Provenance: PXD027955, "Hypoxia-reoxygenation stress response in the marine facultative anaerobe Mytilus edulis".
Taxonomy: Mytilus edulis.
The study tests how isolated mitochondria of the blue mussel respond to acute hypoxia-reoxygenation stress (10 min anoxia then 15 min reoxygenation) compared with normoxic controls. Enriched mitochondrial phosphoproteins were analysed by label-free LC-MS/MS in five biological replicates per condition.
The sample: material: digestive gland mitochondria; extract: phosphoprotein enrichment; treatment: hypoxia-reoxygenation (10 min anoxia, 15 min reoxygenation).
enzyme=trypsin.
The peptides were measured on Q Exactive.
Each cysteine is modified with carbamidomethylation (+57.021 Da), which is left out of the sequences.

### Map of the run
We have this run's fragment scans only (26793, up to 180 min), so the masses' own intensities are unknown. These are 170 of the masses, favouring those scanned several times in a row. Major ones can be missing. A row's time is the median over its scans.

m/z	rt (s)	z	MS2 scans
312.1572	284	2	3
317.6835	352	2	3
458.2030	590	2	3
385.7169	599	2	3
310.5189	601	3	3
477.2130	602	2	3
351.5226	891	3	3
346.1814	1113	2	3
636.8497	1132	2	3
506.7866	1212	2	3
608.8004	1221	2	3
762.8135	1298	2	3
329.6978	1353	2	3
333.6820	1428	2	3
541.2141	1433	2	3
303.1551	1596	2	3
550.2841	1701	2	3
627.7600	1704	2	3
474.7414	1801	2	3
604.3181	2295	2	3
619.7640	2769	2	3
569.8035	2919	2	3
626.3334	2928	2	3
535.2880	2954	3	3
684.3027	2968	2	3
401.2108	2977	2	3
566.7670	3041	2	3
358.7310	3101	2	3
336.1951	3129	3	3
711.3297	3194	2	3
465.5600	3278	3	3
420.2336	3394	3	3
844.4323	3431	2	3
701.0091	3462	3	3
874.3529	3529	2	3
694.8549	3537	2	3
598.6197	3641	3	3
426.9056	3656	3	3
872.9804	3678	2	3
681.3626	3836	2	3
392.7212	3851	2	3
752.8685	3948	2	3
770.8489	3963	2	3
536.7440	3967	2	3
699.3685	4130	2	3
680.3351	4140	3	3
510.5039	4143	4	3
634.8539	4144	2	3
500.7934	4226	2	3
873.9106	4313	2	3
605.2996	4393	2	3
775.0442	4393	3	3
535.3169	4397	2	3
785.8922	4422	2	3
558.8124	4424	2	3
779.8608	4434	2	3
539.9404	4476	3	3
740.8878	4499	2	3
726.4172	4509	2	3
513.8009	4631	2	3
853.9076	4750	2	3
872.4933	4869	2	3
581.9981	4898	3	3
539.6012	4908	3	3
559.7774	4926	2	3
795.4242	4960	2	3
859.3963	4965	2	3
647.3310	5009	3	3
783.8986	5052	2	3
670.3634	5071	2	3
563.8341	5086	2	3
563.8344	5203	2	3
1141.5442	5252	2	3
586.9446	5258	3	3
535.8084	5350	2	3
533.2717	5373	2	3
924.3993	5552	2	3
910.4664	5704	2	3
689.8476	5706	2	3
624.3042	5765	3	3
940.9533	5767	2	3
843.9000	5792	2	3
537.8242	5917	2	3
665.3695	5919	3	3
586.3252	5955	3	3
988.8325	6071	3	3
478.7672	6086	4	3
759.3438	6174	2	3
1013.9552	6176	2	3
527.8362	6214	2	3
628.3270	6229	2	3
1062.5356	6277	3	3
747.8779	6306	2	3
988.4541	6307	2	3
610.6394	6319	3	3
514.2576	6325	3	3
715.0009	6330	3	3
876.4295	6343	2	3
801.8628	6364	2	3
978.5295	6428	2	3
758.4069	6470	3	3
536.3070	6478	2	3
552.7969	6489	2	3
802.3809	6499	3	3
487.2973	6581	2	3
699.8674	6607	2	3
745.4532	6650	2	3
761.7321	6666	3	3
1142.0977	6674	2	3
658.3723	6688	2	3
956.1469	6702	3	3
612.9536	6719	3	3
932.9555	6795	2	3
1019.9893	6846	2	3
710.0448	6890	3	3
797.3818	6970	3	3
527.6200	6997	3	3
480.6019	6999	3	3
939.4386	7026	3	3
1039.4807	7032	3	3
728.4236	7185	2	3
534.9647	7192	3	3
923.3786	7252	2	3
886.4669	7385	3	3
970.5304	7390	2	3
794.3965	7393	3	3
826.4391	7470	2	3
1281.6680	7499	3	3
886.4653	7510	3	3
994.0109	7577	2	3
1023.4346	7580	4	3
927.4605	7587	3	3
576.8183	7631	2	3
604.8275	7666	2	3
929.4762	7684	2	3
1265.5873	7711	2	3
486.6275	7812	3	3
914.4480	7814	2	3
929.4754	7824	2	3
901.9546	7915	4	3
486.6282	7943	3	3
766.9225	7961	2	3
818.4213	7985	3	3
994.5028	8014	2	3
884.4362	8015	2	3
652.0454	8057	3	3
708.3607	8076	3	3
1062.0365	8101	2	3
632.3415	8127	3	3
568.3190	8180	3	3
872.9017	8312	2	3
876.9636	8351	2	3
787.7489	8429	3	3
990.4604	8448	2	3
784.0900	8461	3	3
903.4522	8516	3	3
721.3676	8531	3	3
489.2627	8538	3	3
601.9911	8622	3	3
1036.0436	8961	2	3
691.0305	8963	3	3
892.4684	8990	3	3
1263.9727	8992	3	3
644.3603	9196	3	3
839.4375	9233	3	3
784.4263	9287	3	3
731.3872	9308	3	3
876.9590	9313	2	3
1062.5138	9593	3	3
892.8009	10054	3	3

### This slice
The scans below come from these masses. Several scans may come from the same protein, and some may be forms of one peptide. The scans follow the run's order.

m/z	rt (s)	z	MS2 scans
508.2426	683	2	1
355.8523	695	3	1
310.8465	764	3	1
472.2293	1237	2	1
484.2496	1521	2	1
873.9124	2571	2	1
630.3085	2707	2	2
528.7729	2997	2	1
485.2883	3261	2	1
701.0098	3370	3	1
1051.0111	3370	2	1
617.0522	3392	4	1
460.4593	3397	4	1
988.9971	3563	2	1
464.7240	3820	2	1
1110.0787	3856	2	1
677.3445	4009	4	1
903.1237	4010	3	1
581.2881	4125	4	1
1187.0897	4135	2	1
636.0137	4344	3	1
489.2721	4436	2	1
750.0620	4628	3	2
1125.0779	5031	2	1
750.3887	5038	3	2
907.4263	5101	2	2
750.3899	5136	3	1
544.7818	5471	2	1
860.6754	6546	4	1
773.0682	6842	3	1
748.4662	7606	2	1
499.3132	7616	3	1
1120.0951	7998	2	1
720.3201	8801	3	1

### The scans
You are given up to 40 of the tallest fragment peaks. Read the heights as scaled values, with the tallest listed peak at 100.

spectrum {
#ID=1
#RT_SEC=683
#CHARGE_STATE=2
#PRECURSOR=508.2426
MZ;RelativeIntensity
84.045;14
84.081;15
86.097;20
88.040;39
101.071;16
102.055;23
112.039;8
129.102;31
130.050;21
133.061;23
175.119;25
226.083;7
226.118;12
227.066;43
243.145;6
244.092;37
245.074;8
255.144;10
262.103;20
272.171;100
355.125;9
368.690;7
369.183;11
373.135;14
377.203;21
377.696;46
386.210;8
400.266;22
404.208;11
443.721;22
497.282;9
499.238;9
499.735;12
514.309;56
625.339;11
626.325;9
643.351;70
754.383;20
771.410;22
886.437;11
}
Candidates, best first:
- [+42.0106]-SDQENKPR, 0.99
Protein: SLC9A3R1 (MEDL_3036, A0A8S3PUB7)
Ion assignments: 84.045 Imm-E-H2O | 84.081 Imm-K-NH3 | 88.040 Imm-D | 101.071 Imm-Q | 102.055 a1 | 130.050 b1 | 175.119 y1 | 227.066 b2-H2O | 243.145 int NK | 244.092 int DQ | 245.074 b2 | 255.144 y2-NH3 | 272.171 y2 | 355.125 b3-H2O | 373.135 b3 | 377.203 y6-H2O^2 | 377.696 y6-NH3^2 | 386.210 y6^2 | 400.266 y3 | 443.721 y7^2 | 497.282 y4-NH3 | 499.238 parent-H2O^2 | 499.735 parent-NH3^2 | 514.309 y4 | 625.339 y5-H2O | 626.325 y5-NH3 | 643.351 y5 | 754.383 y6-NH3 | 771.410 y6 | 886.437 y7

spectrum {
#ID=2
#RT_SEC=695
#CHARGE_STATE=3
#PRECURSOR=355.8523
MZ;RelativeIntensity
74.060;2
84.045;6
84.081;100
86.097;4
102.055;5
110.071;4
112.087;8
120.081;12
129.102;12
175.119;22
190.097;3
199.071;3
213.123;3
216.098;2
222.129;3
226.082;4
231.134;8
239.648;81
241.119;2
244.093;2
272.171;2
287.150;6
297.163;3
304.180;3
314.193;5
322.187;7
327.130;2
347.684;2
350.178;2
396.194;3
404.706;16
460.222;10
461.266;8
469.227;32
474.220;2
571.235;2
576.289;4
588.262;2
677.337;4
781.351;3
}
Candidates, best first:
- KENTDFRR, 0.99
Protein: SLC9A3R1 (MEDL_3036, A0A8S3PUB7)
Ion assignments: 74.060 Imm-T | 84.045 Imm-E-H2O | 84.081 Imm-K-NH3 | 102.055 Imm-E | 112.087 Imm-R-NH3 | 120.081 Imm-F | 175.119 y1 | 216.098 int NT | 226.082 int EN-H2O | 231.134 y3-NH3^2 | 239.648 y3^2 | 241.119 b2-NH3 | 244.093 int EN | 297.163 y4^2 | 314.193 y2-NH3 | 347.684 y5^2 | 350.178 parent-NH3^3 | 396.194 y6-NH3^2 | 404.706 y6^2 | 460.222 y7-H2O^2 | 461.266 y3-NH3 | 469.227 y7^2 | 571.235 b5-NH3 | 576.289 y4-NH3 | 588.262 b5 | 677.337 y5-NH3

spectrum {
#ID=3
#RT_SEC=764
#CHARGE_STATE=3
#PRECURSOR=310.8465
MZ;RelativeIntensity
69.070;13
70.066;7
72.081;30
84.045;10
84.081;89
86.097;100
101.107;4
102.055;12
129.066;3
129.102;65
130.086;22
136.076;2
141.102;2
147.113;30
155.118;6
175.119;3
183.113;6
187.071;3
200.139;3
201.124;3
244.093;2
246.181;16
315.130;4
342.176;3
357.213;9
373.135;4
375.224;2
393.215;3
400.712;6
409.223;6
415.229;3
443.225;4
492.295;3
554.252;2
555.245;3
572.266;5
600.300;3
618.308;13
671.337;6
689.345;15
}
Candidates, best first:
- IKAGGEEVK, 0.90
Protein: SLC9A3R1 (MEDL_3036, A0A8S3PUB7)
Ion assignments: 72.081 Imm-V | 84.045 Imm-E-H2O | 84.081 Imm-K-NH3 | 86.097 Imm-L/I | 101.107 Imm-K | 102.055 Imm-E | 129.066 int AG | 129.102 y1-H2O | 130.086 y1-NH3 | 147.113 y1 | 187.071 int GE | 200.139 int KA | 244.093 int GGE | 246.181 y2 | 315.130 int AGGE | 357.213 y3-H2O | 373.135 int GGEE | 375.224 y3 | 400.712 y8-NH3^2 | 409.223 y8^2 | 600.300 y6-H2O | 618.308 y6 | 671.337 y7-H2O | 689.345 y7

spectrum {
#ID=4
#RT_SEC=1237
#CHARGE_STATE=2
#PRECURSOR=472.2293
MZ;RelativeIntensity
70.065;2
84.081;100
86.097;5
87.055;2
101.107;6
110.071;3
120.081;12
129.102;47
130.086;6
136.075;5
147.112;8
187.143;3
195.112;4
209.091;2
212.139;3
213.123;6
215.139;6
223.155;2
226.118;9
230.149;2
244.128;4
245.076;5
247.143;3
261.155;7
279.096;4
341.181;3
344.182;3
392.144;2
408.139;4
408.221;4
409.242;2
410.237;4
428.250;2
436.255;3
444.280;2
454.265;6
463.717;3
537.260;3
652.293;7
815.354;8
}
Candidates, best first:
- KYDEFNK, 0.99
Protein: SLC9A3R1 (MEDL_3036, A0A8S3PUB7)
Ion assignments: 84.081 Imm-K-NH3 | 87.055 Imm-N | 101.107 a1 | 120.081 Imm-F | 129.102 y1-H2O | 130.086 y1-NH3 | 136.075 Imm-Y | 147.112 y1 | 244.128 y2-NH3 | 261.155 y2 | 392.144 int DEF | 408.139 int YDE | 408.221 y3 | 463.717 parent-NH3^2 | 537.260 y4 | 652.293 y5 | 815.354 y6

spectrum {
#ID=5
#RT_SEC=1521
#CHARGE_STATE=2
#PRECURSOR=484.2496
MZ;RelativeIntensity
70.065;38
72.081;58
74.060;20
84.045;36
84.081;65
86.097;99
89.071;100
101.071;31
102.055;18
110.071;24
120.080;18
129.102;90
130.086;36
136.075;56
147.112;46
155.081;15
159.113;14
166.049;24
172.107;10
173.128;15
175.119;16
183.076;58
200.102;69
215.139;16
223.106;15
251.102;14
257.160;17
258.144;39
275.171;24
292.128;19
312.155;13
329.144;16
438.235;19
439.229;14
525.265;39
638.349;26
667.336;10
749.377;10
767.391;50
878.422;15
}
Candidates, best first:
- AQELSYQK with an M+1 precursor, 0.99
Protein: Major vault protein (MEDL_12087, A0A8S3QQT6)
Ion assignments: 84.045 Imm-E-H2O | 84.081 Imm-K-NH3 | 86.097 Imm-L/I | 101.071 Imm-Q | 102.055 Imm-E | 129.102 y1-H2O | 130.086 y1-NH3 | 136.075 Imm-Y | 147.112 y1 | 172.107 a2 | 183.076 b2-NH3 | 200.102 b2 | 223.106 int SY-CO | 251.102 int SY | 257.160 y2-H2O | 258.144 y2-NH3 | 275.171 y2 | 292.128 int YQ | 329.144 b3 | 438.235 y3 | 525.265 y4 | 638.349 y5 | 749.377 y6-H2O | 767.391 y6 | 878.422 y7-NH3

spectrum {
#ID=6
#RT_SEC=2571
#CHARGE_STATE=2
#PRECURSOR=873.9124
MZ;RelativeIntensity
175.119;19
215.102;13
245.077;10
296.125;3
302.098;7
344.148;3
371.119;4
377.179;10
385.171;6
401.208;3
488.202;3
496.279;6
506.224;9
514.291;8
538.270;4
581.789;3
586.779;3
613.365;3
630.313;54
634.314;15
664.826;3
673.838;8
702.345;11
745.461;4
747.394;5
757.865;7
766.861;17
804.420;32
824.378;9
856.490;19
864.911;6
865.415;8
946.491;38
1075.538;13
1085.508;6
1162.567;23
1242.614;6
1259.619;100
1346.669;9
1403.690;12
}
Candidates, best first:
- VDEGSPSEAAGLKESDR, 0.99
Protein: SLC9A3R1 (MEDL_3036, A0A8S3PUB7)
Ion assignments: 175.119 y1 | 215.102 b2 | 245.077 int DE | 302.098 int DEG | 344.148 b3 | 377.179 y3 | 385.171 int PSEA | 488.202 b5 | 506.224 y4 | 538.270 y10^2 | 581.789 y11^2 | 630.313 y12^2 | 634.314 y5 | 664.826 y13-H2O^2 | 673.838 y13^2 | 702.345 y14^2 | 747.394 y6 | 757.865 y15-H2O^2 | 766.861 y15^2 | 804.420 y7 | 824.378 y16^2 | 864.911 parent-H2O^2 | 865.415 parent-H2O^2 13C | 946.491 y9 | 1075.538 y10 | 1162.567 y11 | 1242.614 y12-NH3 | 1259.619 y12 | 1346.669 y13 | 1403.690 y14

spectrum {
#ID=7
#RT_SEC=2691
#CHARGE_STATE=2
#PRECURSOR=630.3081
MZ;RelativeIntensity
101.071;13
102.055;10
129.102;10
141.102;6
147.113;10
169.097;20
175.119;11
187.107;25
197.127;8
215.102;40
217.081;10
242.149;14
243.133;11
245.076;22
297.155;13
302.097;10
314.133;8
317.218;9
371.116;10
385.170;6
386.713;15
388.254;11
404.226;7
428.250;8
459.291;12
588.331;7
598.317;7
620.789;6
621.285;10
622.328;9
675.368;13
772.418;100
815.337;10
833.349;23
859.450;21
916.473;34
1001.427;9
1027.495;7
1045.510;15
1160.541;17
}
Compared with scan 6, this peptide measures about 487.21 Da lighter. Shared peaks include scan 6's b2. Shifted by that mass: that scan's y7 to 317.218 (y3 here), y9 to 459.291 (y5 here), y10 to 588.331 (y6 here), y11 to 675.368 (y7 here), y12 to 772.418 (y8 here).
Candidates, best first:
- VDEGSPSEAAGLK, 0.99
Protein: SLC9A3R1 (MEDL_3036, A0A8S3PUB7)
Ion assignments: 102.055 Imm-E | 129.102 y1-H2O | 147.113 y1 | 187.107 a2 | 215.102 b2 | 217.081 int SE | 242.149 int AGL | 245.076 int DE | 302.097 int DEG | 314.133 int PSE | 317.218 y3 | 385.170 int PSEA | 386.713 y8^2 | 388.254 y4 | 459.291 y5 | 588.331 y6 | 675.368 y7 | 772.418 y8 | 859.450 y9 | 916.473 y10 | 1027.495 y11-H2O | 1045.510 y11 | 1160.541 y12

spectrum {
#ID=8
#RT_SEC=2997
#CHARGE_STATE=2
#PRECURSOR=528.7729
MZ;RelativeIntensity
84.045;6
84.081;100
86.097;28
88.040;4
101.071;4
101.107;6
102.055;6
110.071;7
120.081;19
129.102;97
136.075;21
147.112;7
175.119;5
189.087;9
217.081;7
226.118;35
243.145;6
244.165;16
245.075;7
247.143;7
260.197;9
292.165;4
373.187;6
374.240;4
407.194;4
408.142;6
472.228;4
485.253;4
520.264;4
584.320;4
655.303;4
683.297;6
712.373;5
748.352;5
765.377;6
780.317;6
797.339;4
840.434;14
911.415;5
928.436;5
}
Compared with scan 4, this peptide measures about 113.09 Da heavier. Shifted by that mass: scan 4's y1 to 260.197 (y2 here), y2 to 374.240 (y3 here), y5 to 765.377 (y6 here), y6 to 928.436 (y7 here).
Candidates, best first:
- KYDEFNKL, 0.99
Protein: SLC9A3R1 (MEDL_3036, A0A8S3PUB7)
Ion assignments: 84.045 Imm-E-H2O | 84.081 Imm-K-NH3 | 86.097 Imm-L/I | 88.040 Imm-D | 101.107 a1 | 102.055 Imm-E | 120.081 Imm-F | 136.075 Imm-Y | 260.197 y2 | 292.165 b2 | 374.240 y3 | 407.194 b3 | 408.142 int YDE | 520.264 parent-NH3^2 | 655.303 a5 | 683.297 b5 | 748.352 y6-NH3 | 765.377 y6 | 780.317 b6-NH3 | 797.339 b6 | 911.415 y7-NH3 | 928.436 y7
Further peaks fit a co-eluting peptide: SEGAQVFYR (2+, m/z 528.76): 175.119 y1 | 217.081 b2 | 485.253 y3 | 584.320 y4 | 712.373 y5 | 840.434 y7

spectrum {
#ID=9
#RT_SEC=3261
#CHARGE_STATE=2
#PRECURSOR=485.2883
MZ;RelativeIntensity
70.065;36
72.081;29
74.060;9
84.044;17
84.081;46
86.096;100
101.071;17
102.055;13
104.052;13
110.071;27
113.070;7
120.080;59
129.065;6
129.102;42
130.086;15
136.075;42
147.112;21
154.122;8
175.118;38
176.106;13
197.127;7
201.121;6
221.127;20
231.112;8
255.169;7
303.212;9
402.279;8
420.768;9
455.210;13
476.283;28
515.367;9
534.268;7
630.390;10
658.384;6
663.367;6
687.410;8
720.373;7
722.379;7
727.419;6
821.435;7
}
Candidates, best first:
- EPLDVRLK, 0.70
Protein: Uncharacterized protein (MEDL_48005, A0A8S3U075), if the peptide is right
Ion assignments: 70.065 Imm-P | 72.081 Imm-V | 84.044 Imm-E-H2O | 84.081 Imm-K-NH3 | 86.096 Imm-L/I | 102.055 a1 | 129.102 y1-H2O | 130.086 y1-NH3 | 147.112 y1 | 420.768 y7^2 | 455.210 b4 | 476.283 parent-H2O^2 | 515.367 y4 | 630.390 y5

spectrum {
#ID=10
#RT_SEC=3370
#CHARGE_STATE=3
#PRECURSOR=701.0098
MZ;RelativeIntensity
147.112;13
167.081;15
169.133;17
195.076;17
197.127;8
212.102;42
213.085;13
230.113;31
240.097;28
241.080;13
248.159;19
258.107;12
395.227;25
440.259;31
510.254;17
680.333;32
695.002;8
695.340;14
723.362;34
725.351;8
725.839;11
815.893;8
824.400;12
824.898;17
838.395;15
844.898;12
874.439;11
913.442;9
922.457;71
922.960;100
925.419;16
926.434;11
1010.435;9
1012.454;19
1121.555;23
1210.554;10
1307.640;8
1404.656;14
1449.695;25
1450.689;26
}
Candidates, best first:
- QEPVSRPPPTSSN[+0.9840]GGVDFTK, 0.99
Protein: SLC9A3R1 (MEDL_3036, A0A8S3PUB7)
Ion assignments: 147.112 y1 | 169.133 int PV-CO | 197.127 int PV | 230.113 a2 | 240.097 b2-H2O | 241.080 b2-NH3 | 248.159 y2 | 258.107 b2 | 395.227 y3 | 440.259 int PVSR | 510.254 y4 | 680.333 b6-NH3 | 695.002 parent-H2O^3 | 695.340 parent-NH3^3 | 723.362 y7 | 815.893 y16-NH3^2 | 824.400 y16^2 | 824.898 y16^2 13C | 838.395 y8 | 844.898 b17-H2O^2 | 874.439 b8-NH3 | 913.442 y18-H2O^2 | 922.457 y18^2 | 922.960 y18^2 13C | 925.419 y9 | 1012.454 y10 | 1210.554 y12 | 1404.656 y14

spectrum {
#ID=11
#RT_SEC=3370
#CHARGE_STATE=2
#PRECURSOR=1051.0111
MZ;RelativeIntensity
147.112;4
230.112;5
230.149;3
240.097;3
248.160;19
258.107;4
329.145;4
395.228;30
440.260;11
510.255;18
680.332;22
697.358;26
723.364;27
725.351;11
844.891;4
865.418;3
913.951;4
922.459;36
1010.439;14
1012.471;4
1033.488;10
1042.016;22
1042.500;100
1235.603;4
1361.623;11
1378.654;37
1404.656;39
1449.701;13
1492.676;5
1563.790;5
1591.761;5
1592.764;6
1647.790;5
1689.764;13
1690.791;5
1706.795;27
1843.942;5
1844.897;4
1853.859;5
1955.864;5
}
The same neutral mass as scan 10, in a different charge state and at about the same time. Shared peaks include scan 10's b2, y1, y2, y3, y4, y7, y14 and y18^2.
Candidates, best first:
- QEPVSRPPPTSSN[+0.9840]GGVDFTK, 0.99
Protein: SLC9A3R1 (MEDL_3036, A0A8S3PUB7)
Ion assignments: 147.112 y1 | 230.112 a2 | 230.149 y2-H2O | 240.097 b2-H2O | 248.160 y2 | 258.107 b2 | 329.145 int N[+0.9840]GGV | 395.228 y3 | 440.260 int PVSR | 510.255 y4 | 680.332 b6-NH3 | 697.358 b6 | 723.364 y7 | 844.891 b17-H2O^2 | 865.418 y17-NH3^2 | 913.951 y18-NH3^2 | 922.459 y18^2 | 1042.016 parent-H2O^2 | 1042.500 parent-NH3^2 | 1361.623 b13-NH3 | 1378.654 b13 | 1404.656 y14 | 1591.761 b16 | 1592.764 b16 13C | 1647.790 y16 | 1689.764 b17-NH3 | 1706.795 b17 | 1853.859 b18

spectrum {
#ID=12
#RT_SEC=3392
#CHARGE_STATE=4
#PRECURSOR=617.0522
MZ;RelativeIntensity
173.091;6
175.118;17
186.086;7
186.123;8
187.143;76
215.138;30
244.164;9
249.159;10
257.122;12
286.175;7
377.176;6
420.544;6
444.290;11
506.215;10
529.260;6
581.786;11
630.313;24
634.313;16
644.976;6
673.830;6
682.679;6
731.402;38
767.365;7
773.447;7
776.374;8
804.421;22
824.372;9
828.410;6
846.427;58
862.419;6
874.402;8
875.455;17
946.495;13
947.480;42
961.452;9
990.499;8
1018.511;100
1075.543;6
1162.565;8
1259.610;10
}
Candidates, best first:
- AGQYIGKVDEGSPSEAAGLKESDR with an M+1 precursor, 0.98
Protein: SLC9A3R1 (MEDL_3036, A0A8S3PUB7)
Ion assignments: 175.118 y1 | 257.122 b3 | 377.176 y3 | 420.544 y12^3 | 506.215 y4 | 529.260 y10-H2O^2 | 581.786 y11^2 | 630.313 y12^2 | 634.313 y5 | 673.830 y13^2 | 804.421 y7 | 824.372 y16^2 | 875.455 y8 | 946.495 y9 | 1075.543 y10 | 1162.565 y11 | 1259.610 y12

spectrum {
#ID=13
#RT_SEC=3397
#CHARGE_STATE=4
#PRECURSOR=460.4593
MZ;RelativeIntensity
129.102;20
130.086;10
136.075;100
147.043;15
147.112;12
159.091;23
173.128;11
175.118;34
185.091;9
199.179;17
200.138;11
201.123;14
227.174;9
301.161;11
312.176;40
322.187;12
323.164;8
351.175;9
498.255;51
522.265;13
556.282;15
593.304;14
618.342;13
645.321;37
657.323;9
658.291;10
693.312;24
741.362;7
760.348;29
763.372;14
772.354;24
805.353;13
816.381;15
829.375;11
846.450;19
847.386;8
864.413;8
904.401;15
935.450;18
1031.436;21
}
Candidates, best first:
- YGSRPTGTDGSDFWHR, 0.90
Protein: Protein jagunal (MEDL_23675, A0A8S3RRK7)
Ion assignments: 136.075 Imm-Y | 159.091 Imm-W | 175.118 y1 | 301.161 int GSR | 312.176 y2 | 323.164 y4^2 | 498.255 y3 | 645.321 y4 | 760.348 y5 | 829.375 y6-H2O | 847.386 y6 | 904.401 y7

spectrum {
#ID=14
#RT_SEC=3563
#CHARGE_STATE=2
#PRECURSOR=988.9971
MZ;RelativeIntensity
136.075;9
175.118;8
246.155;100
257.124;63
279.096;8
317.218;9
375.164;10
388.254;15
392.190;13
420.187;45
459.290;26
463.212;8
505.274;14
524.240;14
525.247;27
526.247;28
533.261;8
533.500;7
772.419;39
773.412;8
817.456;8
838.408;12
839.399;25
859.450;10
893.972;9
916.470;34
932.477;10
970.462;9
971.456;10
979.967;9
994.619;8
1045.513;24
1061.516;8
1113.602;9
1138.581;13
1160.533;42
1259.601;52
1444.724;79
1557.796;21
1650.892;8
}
Against scan 7, the neutral mass is about 717.38 Da heavier. The peaks in common include that scan's y3, y4, y5, y8, y9, y10, y11 and y12. Moved by the same mass: scan 7's b2 to 932.477 (b9 here).
Candidates, best first:
- AGQYIGKVDEGSPSEAAGLK, 0.99
Protein: SLC9A3R1 (MEDL_3036, A0A8S3PUB7)
Ion assignments: 136.075 Imm-Y | 257.124 b3 | 317.218 y3 | 388.254 y4 | 392.190 a4 | 420.187 b4 | 459.290 y5 | 772.419 y8 | 817.456 b8 | 859.450 y9 | 916.470 y10 | 932.477 b9 | 1045.513 y11 | 1061.516 b10 | 1160.533 y12 | 1259.601 y13 | 1444.724 y15 | 1557.796 y16

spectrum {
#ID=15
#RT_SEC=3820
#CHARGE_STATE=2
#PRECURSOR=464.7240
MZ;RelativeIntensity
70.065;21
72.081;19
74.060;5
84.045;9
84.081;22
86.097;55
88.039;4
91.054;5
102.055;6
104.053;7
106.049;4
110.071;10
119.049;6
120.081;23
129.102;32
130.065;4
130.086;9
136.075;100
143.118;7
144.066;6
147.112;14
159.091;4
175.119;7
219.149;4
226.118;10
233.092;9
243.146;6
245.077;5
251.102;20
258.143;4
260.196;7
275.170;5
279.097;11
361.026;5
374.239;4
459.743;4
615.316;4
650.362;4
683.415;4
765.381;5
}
Compared with scan 8, this peptide measures about 128.10 Da lighter. Shared peaks include scan 8's y2, y3 and y6. Shifted by that mass: scan 8's b3 to 279.097 (b2 here).
Candidates, best first:
- YDEFNKL, 0.90
Protein: SLC9A3R1 (MEDL_3036, A0A8S3PUB7)
Ion assignments: 84.045 Imm-E-H2O | 84.081 Imm-K-NH3 | 86.097 Imm-L/I | 88.039 Imm-D | 102.055 Imm-E | 120.081 Imm-F | 136.075 Imm-Y | 243.146 int NK | 245.077 int DE | 251.102 a2 | 260.196 y2 | 279.097 b2 | 374.239 y3 | 765.381 y6

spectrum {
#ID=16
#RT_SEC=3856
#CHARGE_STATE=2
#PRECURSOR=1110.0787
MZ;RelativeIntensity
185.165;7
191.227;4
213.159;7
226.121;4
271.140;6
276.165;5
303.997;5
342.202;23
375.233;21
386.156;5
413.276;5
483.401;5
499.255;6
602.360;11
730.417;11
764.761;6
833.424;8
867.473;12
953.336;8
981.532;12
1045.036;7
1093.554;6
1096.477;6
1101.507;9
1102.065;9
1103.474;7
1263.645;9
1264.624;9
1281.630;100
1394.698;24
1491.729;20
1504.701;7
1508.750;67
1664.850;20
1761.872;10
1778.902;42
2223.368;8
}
Candidates, best first:
- IVEVNGVNIGNENHQQVVTR, 0.99
Protein: SLC9A3R1 (MEDL_3036, A0A8S3PUB7)
Ion assignments: 185.165 a2 | 213.159 b2 | 271.140 int VNG | 276.165 y2 | 342.202 b3 | 375.233 y3 | 602.360 y5 | 730.417 y6 | 867.473 y7 | 981.532 y8 | 1045.036 y19-NH3^2 | 1093.554 y9-NH3 | 1264.624 y11-NH3 | 1281.630 y11 | 1394.698 y12 | 1491.729 y13-NH3 | 1508.750 y13 | 1664.850 y15 | 1761.872 y16-NH3 | 1778.902 y16

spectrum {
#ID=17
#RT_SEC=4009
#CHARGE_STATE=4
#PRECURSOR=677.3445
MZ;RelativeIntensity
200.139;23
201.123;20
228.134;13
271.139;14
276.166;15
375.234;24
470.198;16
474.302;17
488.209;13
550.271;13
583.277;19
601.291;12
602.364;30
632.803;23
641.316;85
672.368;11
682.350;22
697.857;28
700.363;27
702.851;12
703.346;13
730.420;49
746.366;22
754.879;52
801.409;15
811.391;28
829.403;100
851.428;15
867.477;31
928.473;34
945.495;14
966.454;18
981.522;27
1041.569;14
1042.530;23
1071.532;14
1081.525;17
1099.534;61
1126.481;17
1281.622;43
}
Relative to scan 16, this peptide measures about 487.21 Da heavier. The peaks in common include scan 16's y2, y3, y5, y6, y7, y8 and y11. Shifted by that mass: that scan's b2 to 700.363 (b6 here), b3 to 829.403 (b7 here).
Candidates, best first:
- ESDRIVEVNGVNIGNENHQQVVTR, 0.99
Protein: SLC9A3R1 (MEDL_3036, A0A8S3PUB7)
Ion assignments: 200.139 int NI-CO | 201.123 int VT | 228.134 int NI | 271.139 int VNG | 276.166 y2 | 375.234 y3 | 470.198 b4-H2O | 474.302 y4 | 488.209 b4 | 550.271 b10^2 | 583.277 b5-H2O | 601.291 b5 | 602.364 y5 | 632.803 y11-NH3^2 | 641.316 y11^2 | 672.368 a6 | 682.350 b6-H2O | 697.857 y12^2 | 700.363 b6 | 730.420 y6 | 746.366 y13-NH3^2 | 754.879 y13^2 | 801.409 a7 | 811.391 b7-H2O | 829.403 b7 | 867.477 y7 | 928.473 b8 | 981.522 y8 | 1081.525 b10-H2O | 1099.534 b10 | 1281.622 y11

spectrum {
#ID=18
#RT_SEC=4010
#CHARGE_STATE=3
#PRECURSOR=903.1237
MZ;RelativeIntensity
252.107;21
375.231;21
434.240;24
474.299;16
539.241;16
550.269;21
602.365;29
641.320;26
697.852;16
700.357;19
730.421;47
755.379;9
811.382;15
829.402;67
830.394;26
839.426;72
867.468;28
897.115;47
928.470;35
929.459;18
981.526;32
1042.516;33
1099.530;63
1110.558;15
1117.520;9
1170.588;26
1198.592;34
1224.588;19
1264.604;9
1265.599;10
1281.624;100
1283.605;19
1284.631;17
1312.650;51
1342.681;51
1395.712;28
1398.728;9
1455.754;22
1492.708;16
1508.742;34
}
Candidates, best first:
- ESDRIVEVNGVNIGNENHQQVVTR with an M+1 precursor, 0.95
Protein: SLC9A3R1 (MEDL_3036, A0A8S3PUB7)
Ion assignments: 252.107 int NH | 375.231 y3 | 434.240 y7^2 | 474.299 y4 | 550.269 b10^2 | 602.365 y5 | 641.320 y11^2 | 697.852 y12^2 | 700.357 b6 | 730.421 y6 | 811.382 b7-H2O | 829.402 b7 | 867.468 y7 | 897.115 parent-NH3^3 | 928.470 b8 | 981.526 y8 | 1042.516 b9 | 1099.530 b10 | 1110.558 y9 | 1198.592 b11 | 1224.588 y10 | 1264.604 y11-NH3 | 1265.599 y11-NH3 13C | 1281.624 y11 | 1312.650 b12 | 1508.742 y13

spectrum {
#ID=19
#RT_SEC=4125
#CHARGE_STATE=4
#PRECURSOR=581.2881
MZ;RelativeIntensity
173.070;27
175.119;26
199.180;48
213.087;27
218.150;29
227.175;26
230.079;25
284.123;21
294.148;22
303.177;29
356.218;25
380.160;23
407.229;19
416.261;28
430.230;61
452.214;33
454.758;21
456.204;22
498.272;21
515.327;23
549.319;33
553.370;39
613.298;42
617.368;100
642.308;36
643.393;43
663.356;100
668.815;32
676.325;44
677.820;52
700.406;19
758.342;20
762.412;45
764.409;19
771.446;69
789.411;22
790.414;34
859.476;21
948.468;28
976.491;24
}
Candidates, best first:
- IIEVNGENVEDDSHQQVIQR, 0.99
Protein: SLC9A3R1 (MEDL_3036, A0A8S3PUB7)
Ion assignments: 175.119 y1 | 199.180 a2 | 227.175 b2 | 303.177 y2 | 356.218 b3 | 416.261 y3 | 452.214 y11^3 | 454.758 y7^2 | 498.272 y8^2 | 515.327 y4 | 613.298 y10^2 | 643.393 y5 | 668.815 y11-H2O^2 | 677.820 y11^2 | 771.446 y6

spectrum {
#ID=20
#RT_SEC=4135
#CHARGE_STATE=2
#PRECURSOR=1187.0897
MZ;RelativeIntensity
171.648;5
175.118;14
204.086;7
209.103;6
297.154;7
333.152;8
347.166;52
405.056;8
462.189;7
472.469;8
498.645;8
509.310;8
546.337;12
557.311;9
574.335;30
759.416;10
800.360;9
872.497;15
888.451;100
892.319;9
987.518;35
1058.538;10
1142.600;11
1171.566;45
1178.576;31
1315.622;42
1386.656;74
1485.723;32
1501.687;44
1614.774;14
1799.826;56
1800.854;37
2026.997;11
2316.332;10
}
Candidates, best first:
- KGQFIGQIDAGSPADAGGLKDGDR, 0.90
Protein: SLC9A3R1 (MEDL_3036, A0A8S3PUB7)
Ion assignments: 175.118 y1 | 297.154 b3-NH3 | 333.152 int GQF | 347.166 y3 | 462.189 y4 | 546.337 a5 | 557.311 b5-NH3 | 574.335 b5 | 759.416 b7 | 872.497 b8 | 888.451 y9 | 987.518 b9 | 1171.566 y12 | 1178.576 parent-NH3^2 | 1315.622 y14 | 1386.656 y15 | 1485.723 b15 | 1501.687 y16 | 1614.774 y17 | 1799.826 y19 | 2026.997 b21

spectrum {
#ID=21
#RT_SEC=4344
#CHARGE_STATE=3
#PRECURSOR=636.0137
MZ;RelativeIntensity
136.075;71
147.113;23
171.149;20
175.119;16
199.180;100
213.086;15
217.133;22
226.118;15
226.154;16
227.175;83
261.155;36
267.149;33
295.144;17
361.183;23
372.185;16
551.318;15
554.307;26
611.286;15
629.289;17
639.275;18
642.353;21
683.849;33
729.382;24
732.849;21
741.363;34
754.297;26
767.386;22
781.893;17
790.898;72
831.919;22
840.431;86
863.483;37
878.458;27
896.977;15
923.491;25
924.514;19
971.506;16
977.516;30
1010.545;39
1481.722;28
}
Candidates, best first:
- LLVVDAETDRIYKENK, 0.90
Protein: SLC9A3R1 (MEDL_3036, A0A8S3PUB7)
Ion assignments: 136.075 Imm-Y | 147.113 y1 | 199.180 a2 | 227.175 b2 | 261.155 y2 | 372.185 y3-H2O | 683.849 y11^2 | 732.849 y12-NH3^2 | 741.363 y12^2 | 781.893 y13-H2O^2 | 790.898 y13^2 | 831.919 y14-NH3^2 | 840.431 y14^2 | 896.977 y15^2 | 1481.722 y12

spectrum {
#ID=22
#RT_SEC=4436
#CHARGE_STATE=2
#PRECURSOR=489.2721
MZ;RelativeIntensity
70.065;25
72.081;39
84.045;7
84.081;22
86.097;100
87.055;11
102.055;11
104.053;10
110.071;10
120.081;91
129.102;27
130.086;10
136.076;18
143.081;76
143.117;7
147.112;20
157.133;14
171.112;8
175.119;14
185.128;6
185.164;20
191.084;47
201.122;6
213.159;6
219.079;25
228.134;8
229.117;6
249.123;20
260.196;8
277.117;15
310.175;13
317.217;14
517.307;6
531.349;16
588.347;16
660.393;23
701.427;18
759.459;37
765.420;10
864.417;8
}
Candidates, best first:
- SMVETLGIK, 0.99
Protein: Major vault protein (MEDL_12087, A0A8S3QQT6)
Ion assignments: 72.081 Imm-V | 84.045 Imm-E-H2O | 84.081 Imm-K-NH3 | 86.097 Imm-L/I | 102.055 Imm-E | 104.053 Imm-M | 129.102 y1-H2O | 130.086 y1-NH3 | 143.117 int LG-CO | 147.112 y1 | 171.112 int LG | 191.084 a2 | 201.122 int VE-CO | 219.079 b2 | 229.117 int VE | 260.196 y2 | 317.217 y3 | 531.349 y5 | 660.393 y6 | 759.459 y7

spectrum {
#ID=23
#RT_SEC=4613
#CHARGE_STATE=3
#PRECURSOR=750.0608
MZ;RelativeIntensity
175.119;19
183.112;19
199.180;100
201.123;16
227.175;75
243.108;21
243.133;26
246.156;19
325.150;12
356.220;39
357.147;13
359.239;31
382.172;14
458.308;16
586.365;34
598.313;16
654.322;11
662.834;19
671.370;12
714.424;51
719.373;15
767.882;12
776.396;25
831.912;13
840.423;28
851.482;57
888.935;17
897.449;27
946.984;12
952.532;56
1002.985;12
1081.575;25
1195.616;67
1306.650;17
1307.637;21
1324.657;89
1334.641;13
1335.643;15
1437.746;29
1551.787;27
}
Candidates, best first:
- ILEVNGANIENETHQQVIAR, 0.99
Protein: SLC9A3R1 (MEDL_3036, A0A8S3PUB7)
Ion assignments: 175.119 y1 | 199.180 a2 | 227.175 b2 | 243.108 int NGA | 243.133 int LE | 246.156 y2 | 356.220 b3 | 359.239 y3 | 458.308 y4 | 586.365 y5 | 598.313 y10^2 | 654.322 y11-NH3^2 | 662.834 y11^2 | 714.424 y6 | 719.373 y12^2 | 767.882 b14^2 | 776.396 y13^2 | 831.912 b15^2 | 840.423 y15^2 | 851.482 y7 | 888.935 y16-NH3^2 | 897.449 y16^2 | 946.984 y17^2 | 952.532 y8 | 1002.985 y18-NH3^2 | 1081.575 y9 | 1195.616 y10 | 1306.650 y11-H2O | 1307.637 y11-NH3 | 1324.657 y11 | 1437.746 y12 | 1551.787 y13

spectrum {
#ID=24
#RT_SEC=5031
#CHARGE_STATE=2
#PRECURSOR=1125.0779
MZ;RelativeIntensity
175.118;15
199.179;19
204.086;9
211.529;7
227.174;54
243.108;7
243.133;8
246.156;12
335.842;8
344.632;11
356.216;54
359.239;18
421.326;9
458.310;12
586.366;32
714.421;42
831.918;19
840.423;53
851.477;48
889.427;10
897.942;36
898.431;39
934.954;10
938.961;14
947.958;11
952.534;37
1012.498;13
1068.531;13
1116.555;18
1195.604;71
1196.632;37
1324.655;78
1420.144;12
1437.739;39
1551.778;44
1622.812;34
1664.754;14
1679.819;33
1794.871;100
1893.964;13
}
Relative to scan 23, this peptide measures about 0.98 Da heavier. Recurring here: that scan's y6, y7, y8, y10, y11, y12, y13 and y15^2. Shifted by that mass, divided by the ion's charge: that scan's y16^2 to 897.942.
Candidates, best first:
- ILEVN[+0.9840]GANIENETHQQVIAR, 0.99
Protein: SLC9A3R1 (MEDL_3036, A0A8S3PUB7)
Ion assignments: 175.118 y1 | 199.179 a2 | 227.174 b2 | 243.108 int GAN | 243.133 int LE | 246.156 y2 | 356.216 b3 | 359.239 y3 | 458.310 y4 | 586.366 y5 | 714.421 y6 | 831.918 y15-NH3^2 | 840.423 y15^2 | 851.477 y7 | 889.427 y16-NH3^2 | 897.942 y16^2 | 938.961 y17-NH3^2 | 952.534 y8 | 1068.531 y19^2 | 1116.555 parent-NH3^2 | 1195.604 y10 | 1324.655 y11 | 1437.739 y12 | 1551.778 y13 | 1622.812 y14 | 1679.819 y15 | 1794.871 y16

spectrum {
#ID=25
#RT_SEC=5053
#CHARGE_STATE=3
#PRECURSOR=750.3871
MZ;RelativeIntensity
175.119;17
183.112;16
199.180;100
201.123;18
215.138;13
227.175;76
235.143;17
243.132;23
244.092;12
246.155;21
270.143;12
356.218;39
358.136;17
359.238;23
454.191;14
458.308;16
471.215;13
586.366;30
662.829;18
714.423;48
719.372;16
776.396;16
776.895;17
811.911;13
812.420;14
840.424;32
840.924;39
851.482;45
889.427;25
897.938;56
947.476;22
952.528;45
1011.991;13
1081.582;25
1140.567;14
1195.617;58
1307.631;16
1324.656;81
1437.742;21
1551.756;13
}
The same neutral mass as scan 24, in a different charge state and at about the same time. Recurring here: that scan's y6, y7, y8, y10, y11, y12, y15^2 and y16^2.
Candidates, best first:
- ILEVN[+0.9840]GANIENETHQQVIAR, 0.98
Protein: SLC9A3R1 (MEDL_3036, A0A8S3PUB7)
Ion assignments: 175.119 y1 | 199.180 a2 | 215.138 int LE-CO | 227.175 b2 | 243.132 int LE | 244.092 int EN | 246.155 y2 | 356.218 b3 | 358.136 int N[+0.9840]GAN | 359.238 y3 | 458.308 y4 | 471.215 int NIEN | 586.366 y5 | 662.829 y11^2 | 714.423 y6 | 719.372 y12^2 | 776.396 y13^2 | 776.895 y13^2 13C | 811.911 y14^2 | 812.420 b8 | 840.424 y15^2 | 840.924 y15^2 13C | 851.482 y7 | 889.427 y16-NH3^2 | 897.938 y16^2 | 947.476 y17^2 | 952.528 y8 | 1011.991 y18^2 | 1081.582 y9 | 1195.617 y10 | 1307.631 y11-NH3 | 1324.656 y11 | 1437.742 y12

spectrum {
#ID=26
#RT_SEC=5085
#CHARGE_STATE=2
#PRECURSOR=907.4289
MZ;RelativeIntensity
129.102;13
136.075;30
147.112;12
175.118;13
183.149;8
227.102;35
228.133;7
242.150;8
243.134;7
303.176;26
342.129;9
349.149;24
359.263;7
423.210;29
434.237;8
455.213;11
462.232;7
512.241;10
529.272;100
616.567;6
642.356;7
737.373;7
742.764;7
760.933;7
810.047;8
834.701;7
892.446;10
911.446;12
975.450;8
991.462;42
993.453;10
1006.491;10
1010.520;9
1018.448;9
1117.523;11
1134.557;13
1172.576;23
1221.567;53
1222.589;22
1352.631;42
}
Candidates, best first:
- FSNLMSQNSYIPEQR, 0.99
Protein: Tyrosine-protein kinase receptor (MEDL_21678, A0A8S3RKK3)
Ion assignments: 136.075 Imm-Y | 175.118 y1 | 227.102 int PE | 228.133 int NL | 303.176 y2 | 349.149 b3 | 434.237 a4 | 462.232 b4 | 512.241 y4-NH3 | 529.272 y4 | 642.356 y5 | 892.446 y7 | 1006.491 y8 | 1117.523 y9-NH3 | 1134.557 y9 | 1221.567 y10 | 1352.631 y11

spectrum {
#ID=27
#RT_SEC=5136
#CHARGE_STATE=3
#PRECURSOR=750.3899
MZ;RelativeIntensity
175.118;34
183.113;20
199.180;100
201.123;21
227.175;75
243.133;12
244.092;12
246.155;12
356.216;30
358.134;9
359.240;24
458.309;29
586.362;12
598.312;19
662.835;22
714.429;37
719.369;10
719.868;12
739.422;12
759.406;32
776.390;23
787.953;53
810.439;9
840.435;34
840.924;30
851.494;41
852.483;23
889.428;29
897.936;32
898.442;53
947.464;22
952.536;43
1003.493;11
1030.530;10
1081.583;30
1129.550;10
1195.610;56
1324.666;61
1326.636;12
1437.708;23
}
The same neutral mass as scan 24, at another charge, but 2 min later. Recurring here: scan 24's y5, y6, y7, y8, y10, y11, y15^2 and y16^2.
Candidates, best first:
- ILEVN[+0.9840]GANIENETHQQVIAR, 0.90
Protein: SLC9A3R1 (MEDL_3036, A0A8S3PUB7)
Ion assignments: 175.118 y1 | 199.180 a2 | 227.175 b2 | 243.133 int LE | 244.092 int EN | 246.155 y2 | 356.216 b3 | 358.134 int N[+0.9840]GAN | 359.240 y3 | 458.309 y4 | 586.362 y5 | 598.312 y10^2 | 662.835 y11^2 | 714.429 y6 | 719.369 y12^2 | 719.868 y12^2 13C | 776.390 y13^2 | 840.435 y15^2 | 851.494 y7 | 889.428 y16-NH3^2 | 897.936 y16^2 | 898.442 y16^2 13C | 947.464 y17^2 | 952.536 y8 | 1003.493 y18-NH3^2 | 1081.583 y9 | 1195.610 y10 | 1324.666 y11

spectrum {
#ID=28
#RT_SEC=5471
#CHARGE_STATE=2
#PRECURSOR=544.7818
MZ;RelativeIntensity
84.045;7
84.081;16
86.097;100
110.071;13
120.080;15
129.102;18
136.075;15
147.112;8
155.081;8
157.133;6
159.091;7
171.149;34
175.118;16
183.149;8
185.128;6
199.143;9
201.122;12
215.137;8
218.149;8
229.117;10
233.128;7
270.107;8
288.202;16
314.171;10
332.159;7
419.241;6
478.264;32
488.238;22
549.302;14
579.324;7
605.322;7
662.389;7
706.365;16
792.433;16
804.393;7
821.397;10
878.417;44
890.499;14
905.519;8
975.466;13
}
Candidates, best first:
- LPGDTWMIR, 0.99
Protein: Major vault protein (MEDL_12087, A0A8S3QQT6)
Ion assignments: 86.097 Imm-L/I | 155.081 int PG | 159.091 Imm-W | 175.118 y1 | 183.149 a2 | 270.107 int PGD | 288.202 y2 | 419.241 y3 | 488.238 y8^2 | 605.322 y4 | 706.365 y5 | 821.397 y6 | 878.417 y7 | 975.466 y8
Further peaks fit a co-eluting peptide: VVDLLAPYAK (2+, m/z 544.82): 147.112 y1 | 199.143 b2 | 218.149 y2 | 314.171 b3 | 478.264 y4 | 549.302 y5 | 662.389 y6 | 890.499 y8

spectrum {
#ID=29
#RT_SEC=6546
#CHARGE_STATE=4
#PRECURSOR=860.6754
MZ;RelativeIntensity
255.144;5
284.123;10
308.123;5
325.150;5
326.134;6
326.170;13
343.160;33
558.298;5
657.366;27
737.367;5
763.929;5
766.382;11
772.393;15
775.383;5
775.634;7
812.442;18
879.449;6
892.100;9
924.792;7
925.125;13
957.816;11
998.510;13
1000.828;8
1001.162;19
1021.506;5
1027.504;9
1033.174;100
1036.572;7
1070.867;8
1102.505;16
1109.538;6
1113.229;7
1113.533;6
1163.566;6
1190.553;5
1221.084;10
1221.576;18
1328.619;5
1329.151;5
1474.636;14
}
Candidates, best first:
- NDLPEVVYLTSIRPRPDEQDNTDDVQASPR, 0.90
Protein: SLC9A3R1 (MEDL_3036, A0A8S3PUB7)
Ion assignments: 255.144 y2-NH3 | 325.150 b3-H2O | 326.134 b3-NH3 | 326.170 int DLP | 343.160 b3 | 558.298 y5 | 657.366 y6 | 772.393 y7 | 924.792 y24^3 | 925.125 y24^3 13C | 957.816 y25^3 | 1000.828 y26^3 | 1001.162 y26^3 13C | 1033.174 y27^3 | 1070.867 y28^3 | 1102.505 y10 | 1190.553 y21-NH3^2 | 1328.619 y23-NH3^2 | 1474.636 y13

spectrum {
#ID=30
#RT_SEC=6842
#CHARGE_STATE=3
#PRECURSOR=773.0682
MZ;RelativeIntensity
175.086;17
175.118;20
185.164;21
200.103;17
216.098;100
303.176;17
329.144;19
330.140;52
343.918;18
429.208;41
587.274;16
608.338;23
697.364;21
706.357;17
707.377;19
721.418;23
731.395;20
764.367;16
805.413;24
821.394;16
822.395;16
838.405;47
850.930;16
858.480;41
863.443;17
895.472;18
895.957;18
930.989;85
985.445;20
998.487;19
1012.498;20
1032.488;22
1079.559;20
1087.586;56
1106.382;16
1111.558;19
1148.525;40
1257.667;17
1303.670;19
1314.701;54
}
Candidates, best first:
- NTNVVAQEFGGITQHIGAFSVK, 0.90
Protein: Translation initiation factor IF-2, mitochondrial (MEDL_31636, A0A8S3SB22)
Ion assignments: 200.103 int AQ | 216.098 b2 | 329.144 int AQE | 330.140 b3 | 429.208 b4 | 608.338 y6 | 721.418 y7 | 731.395 y14^2 | 838.405 b8-H2O | 858.480 y8 | 895.472 y17^2 | 1087.586 y10 | 1314.701 y13

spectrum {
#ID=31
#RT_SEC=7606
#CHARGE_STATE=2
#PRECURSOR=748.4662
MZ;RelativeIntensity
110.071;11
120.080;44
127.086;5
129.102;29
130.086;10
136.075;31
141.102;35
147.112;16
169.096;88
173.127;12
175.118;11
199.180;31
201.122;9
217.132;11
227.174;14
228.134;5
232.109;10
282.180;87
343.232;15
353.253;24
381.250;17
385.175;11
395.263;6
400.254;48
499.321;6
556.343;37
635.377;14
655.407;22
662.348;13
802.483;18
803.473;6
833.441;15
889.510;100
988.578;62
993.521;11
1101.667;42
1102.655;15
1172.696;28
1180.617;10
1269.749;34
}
Candidates, best first:
- ILPALVSFVGVGPVK, 0.99
Protein: Protein jagunal (MEDL_23675, A0A8S3RRK7)
Ion assignments: 120.080 Imm-F | 129.102 y1-H2O | 130.086 y1-NH3 | 141.102 int PA-CO | 147.112 y1 | 169.096 int PA | 199.180 a2 | 227.174 b2 | 282.180 int LPA | 343.232 y3 | 381.250 int PALV | 395.263 b4 | 400.254 y4 | 499.321 y5 | 556.343 y6 | 635.377 y13^2 | 655.407 y7 | 802.483 y8 | 889.510 y9 | 988.578 y10 | 1101.667 y11 | 1172.696 y12 | 1269.749 y13

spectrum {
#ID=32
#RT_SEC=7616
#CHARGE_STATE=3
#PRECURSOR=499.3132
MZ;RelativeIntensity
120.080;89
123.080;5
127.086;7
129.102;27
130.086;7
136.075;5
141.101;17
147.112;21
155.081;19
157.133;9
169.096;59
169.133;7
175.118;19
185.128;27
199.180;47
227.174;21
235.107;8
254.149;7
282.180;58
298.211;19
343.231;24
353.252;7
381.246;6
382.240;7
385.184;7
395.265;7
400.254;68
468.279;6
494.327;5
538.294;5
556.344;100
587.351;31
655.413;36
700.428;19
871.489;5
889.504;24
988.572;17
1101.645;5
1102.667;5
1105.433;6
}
The same neutral mass as scan 31, at another charge and at about the same time. The peaks in common include scan 31's y1, y3, y4, y6, y7, y9, y10 and y11.
Candidates, best first:
- ILPALVSFVGVGPVK, 0.99
Protein: Protein jagunal (MEDL_23675, A0A8S3RRK7)
Ion assignments: 120.080 Imm-F | 127.086 int GP-CO | 129.102 y1-H2O | 130.086 y1-NH3 | 141.101 int PA-CO | 147.112 y1 | 155.081 int GP | 157.133 int AL-CO | 169.096 int PA | 185.128 int AL | 199.180 a2 | 227.174 b2 | 235.107 int SF | 254.149 int VGP | 282.180 int LPA | 343.231 y3 | 381.246 int PALV | 395.265 b4 | 400.254 y4 | 468.279 int PALVS | 556.344 y6 | 655.413 y7 | 871.489 y9-H2O | 889.504 y9 | 988.572 y10 | 1101.645 y11

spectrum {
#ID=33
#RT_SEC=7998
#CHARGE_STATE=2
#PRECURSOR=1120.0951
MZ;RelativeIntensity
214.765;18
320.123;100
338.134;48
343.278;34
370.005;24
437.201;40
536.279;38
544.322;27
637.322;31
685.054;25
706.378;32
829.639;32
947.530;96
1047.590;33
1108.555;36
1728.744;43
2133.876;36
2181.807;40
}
Candidates, best first:
- SSYVLSDQQAIVLQAVNQFK with an M+1 precursor, 0.90
Protein: Major vault protein (MEDL_12087, A0A8S3QQT6)
Ion assignments: 320.123 b3-H2O | 338.134 b3 | 437.201 b4 | 536.279 y4 | 637.322 b6 | 706.378 y6 | 947.530 y8

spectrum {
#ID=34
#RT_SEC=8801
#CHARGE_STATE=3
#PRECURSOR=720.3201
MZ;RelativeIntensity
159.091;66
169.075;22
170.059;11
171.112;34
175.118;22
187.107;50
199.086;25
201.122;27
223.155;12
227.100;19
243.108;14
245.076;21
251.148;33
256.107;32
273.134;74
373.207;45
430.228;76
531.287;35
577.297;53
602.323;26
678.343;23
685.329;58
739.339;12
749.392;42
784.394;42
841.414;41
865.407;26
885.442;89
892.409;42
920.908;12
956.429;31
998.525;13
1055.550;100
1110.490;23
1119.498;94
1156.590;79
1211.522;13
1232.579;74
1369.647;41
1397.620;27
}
Candidates, best first:
- N[+0.9840]WEDMLHLYDYTFGPEK, 0.65
- NWEDMLHLYDYTFGPEK with an M+1 precursor, 0.25
A deamidated peptide is hard to tell from a heavier isotope of the unmodified one.
Protein: ACTR2 (MEDL_11665, A0A8S3QJC0)
Ion assignments (top candidate): 159.091 Imm-W | 187.107 y3^2 | 223.155 int LH-CO | 227.100 int PE | 245.076 int ED | 251.148 int LH | 373.207 y3 | 430.228 y4 | 577.297 y5 | 678.343 y6 | 685.329 y11^2 | 841.414 y7 | 920.908 y15-NH3^2 | 956.429 y8 | 1119.498 y9 | 1232.579 y10 | 1369.647 y11

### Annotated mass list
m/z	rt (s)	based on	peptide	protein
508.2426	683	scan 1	[+42.0106]-SDQENKPR	SLC9A3R1 (A0A8S3PUB7)
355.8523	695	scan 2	KENTDFRR	SLC9A3R1 (A0A8S3PUB7)
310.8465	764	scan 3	IKAGGEEVK	SLC9A3R1 (A0A8S3PUB7)
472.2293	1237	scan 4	KYDEFNK	SLC9A3R1 (A0A8S3PUB7)
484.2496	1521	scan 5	AQELSYQK with an M+1 precursor	Major vault protein (A0A8S3QQT6)
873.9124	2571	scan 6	VDEGSPSEAAGLKESDR	SLC9A3R1 (A0A8S3PUB7)
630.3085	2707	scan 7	VDEGSPSEAAGLK	SLC9A3R1 (A0A8S3PUB7)
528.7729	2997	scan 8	KYDEFNKL	SLC9A3R1 (A0A8S3PUB7)
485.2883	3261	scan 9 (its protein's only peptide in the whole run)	EPLDVRLK (uncertain)	Uncharacterized protein (A0A8S3U075), if the peptide is right (rests on one peptide)
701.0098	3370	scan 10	QEPVSRPPPTSSN[+0.9840]GGVDFTK	SLC9A3R1 (A0A8S3PUB7)
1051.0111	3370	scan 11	QEPVSRPPPTSSN[+0.9840]GGVDFTK	SLC9A3R1 (A0A8S3PUB7)
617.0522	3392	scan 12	AGQYIGKVDEGSPSEAAGLKESDR with an M+1 precursor	SLC9A3R1 (A0A8S3PUB7)
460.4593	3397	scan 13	YGSRPTGTDGSDFWHR	Protein jagunal (A0A8S3RRK7)
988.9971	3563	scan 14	AGQYIGKVDEGSPSEAAGLK	SLC9A3R1 (A0A8S3PUB7)
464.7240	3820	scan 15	YDEFNKL	SLC9A3R1 (A0A8S3PUB7)
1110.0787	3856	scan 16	IVEVNGVNIGNENHQQVVTR	SLC9A3R1 (A0A8S3PUB7)
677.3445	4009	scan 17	ESDRIVEVNGVNIGNENHQQVVTR	SLC9A3R1 (A0A8S3PUB7)
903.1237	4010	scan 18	ESDRIVEVNGVNIGNENHQQVVTR with an M+1 precursor	SLC9A3R1 (A0A8S3PUB7)
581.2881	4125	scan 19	IIEVNGENVEDDSHQQVIQR	SLC9A3R1 (A0A8S3PUB7)
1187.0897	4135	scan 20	KGQFIGQIDAGSPADAGGLKDGDR	SLC9A3R1 (A0A8S3PUB7)
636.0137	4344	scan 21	LLVVDAETDRIYKENK	SLC9A3R1 (A0A8S3PUB7)
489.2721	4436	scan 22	SMVETLGIK	Major vault protein (A0A8S3QQT6)
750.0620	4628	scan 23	ILEVNGANIENETHQQVIAR	SLC9A3R1 (A0A8S3PUB7)
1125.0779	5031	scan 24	ILEVN[+0.9840]GANIENETHQQVIAR	SLC9A3R1 (A0A8S3PUB7)
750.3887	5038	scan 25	ILEVN[+0.9840]GANIENETHQQVIAR	SLC9A3R1 (A0A8S3PUB7)
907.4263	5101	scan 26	FSNLMSQNSYIPEQR	Tyrosine-protein kinase receptor (A0A8S3RKK3)
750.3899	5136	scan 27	ILEVN[+0.9840]GANIENETHQQVIAR	SLC9A3R1 (A0A8S3PUB7)
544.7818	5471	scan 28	LPGDTWMIR	Major vault protein (A0A8S3QQT6)
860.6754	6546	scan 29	NDLPEVVYLTSIRPRPDEQDNTDDVQASPR	SLC9A3R1 (A0A8S3PUB7)
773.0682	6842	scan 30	NTNVVAQEFGGITQHIGAFSVK	Translation initiation factor IF-2, mitochondrial (A0A8S3SB22)
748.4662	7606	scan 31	ILPALVSFVGVGPVK	Protein jagunal (A0A8S3RRK7)
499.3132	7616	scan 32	ILPALVSFVGVGPVK	Protein jagunal (A0A8S3RRK7)
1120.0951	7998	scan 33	SSYVLSDQQAIVLQAVNQFK with an M+1 precursor	Major vault protein (A0A8S3QQT6)
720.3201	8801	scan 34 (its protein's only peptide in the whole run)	N[+0.9840]WEDMLHLYDYTFGPEK (uncertain)	ACTR2 (A0A8S3QJC0) (rests on one peptide)

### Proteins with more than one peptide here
- Scans 1, 2, 3, 4, 6, 7, 8, 10, 11, 12, 14, 15, 16, 17, 18, 19, 20, 21, 23, 24, 25, 27 and 29: 18 peptides of SLC9A3R1 (MEDL_3036, A0A8S3PUB7). These scans cover residues 2-9, 35-103, 108-137, 244-263, 359-402, 477-496 and 516-531 of its 531 residues.
- Scans 5, 22, 28 and 33: 4 peptides of Major vault protein (MEDL_12087, A0A8S3QQT6). These scans cover residues 1062-1081, 1091-1099, 1477-1484 and 1507-1515 of its 1565 residues.
- Scans 13, 31 and 32: 2 peptides of Protein jagunal (MEDL_23675, A0A8S3RRK7). These scans cover residues 5-20 and 55-69 of its 191 residues.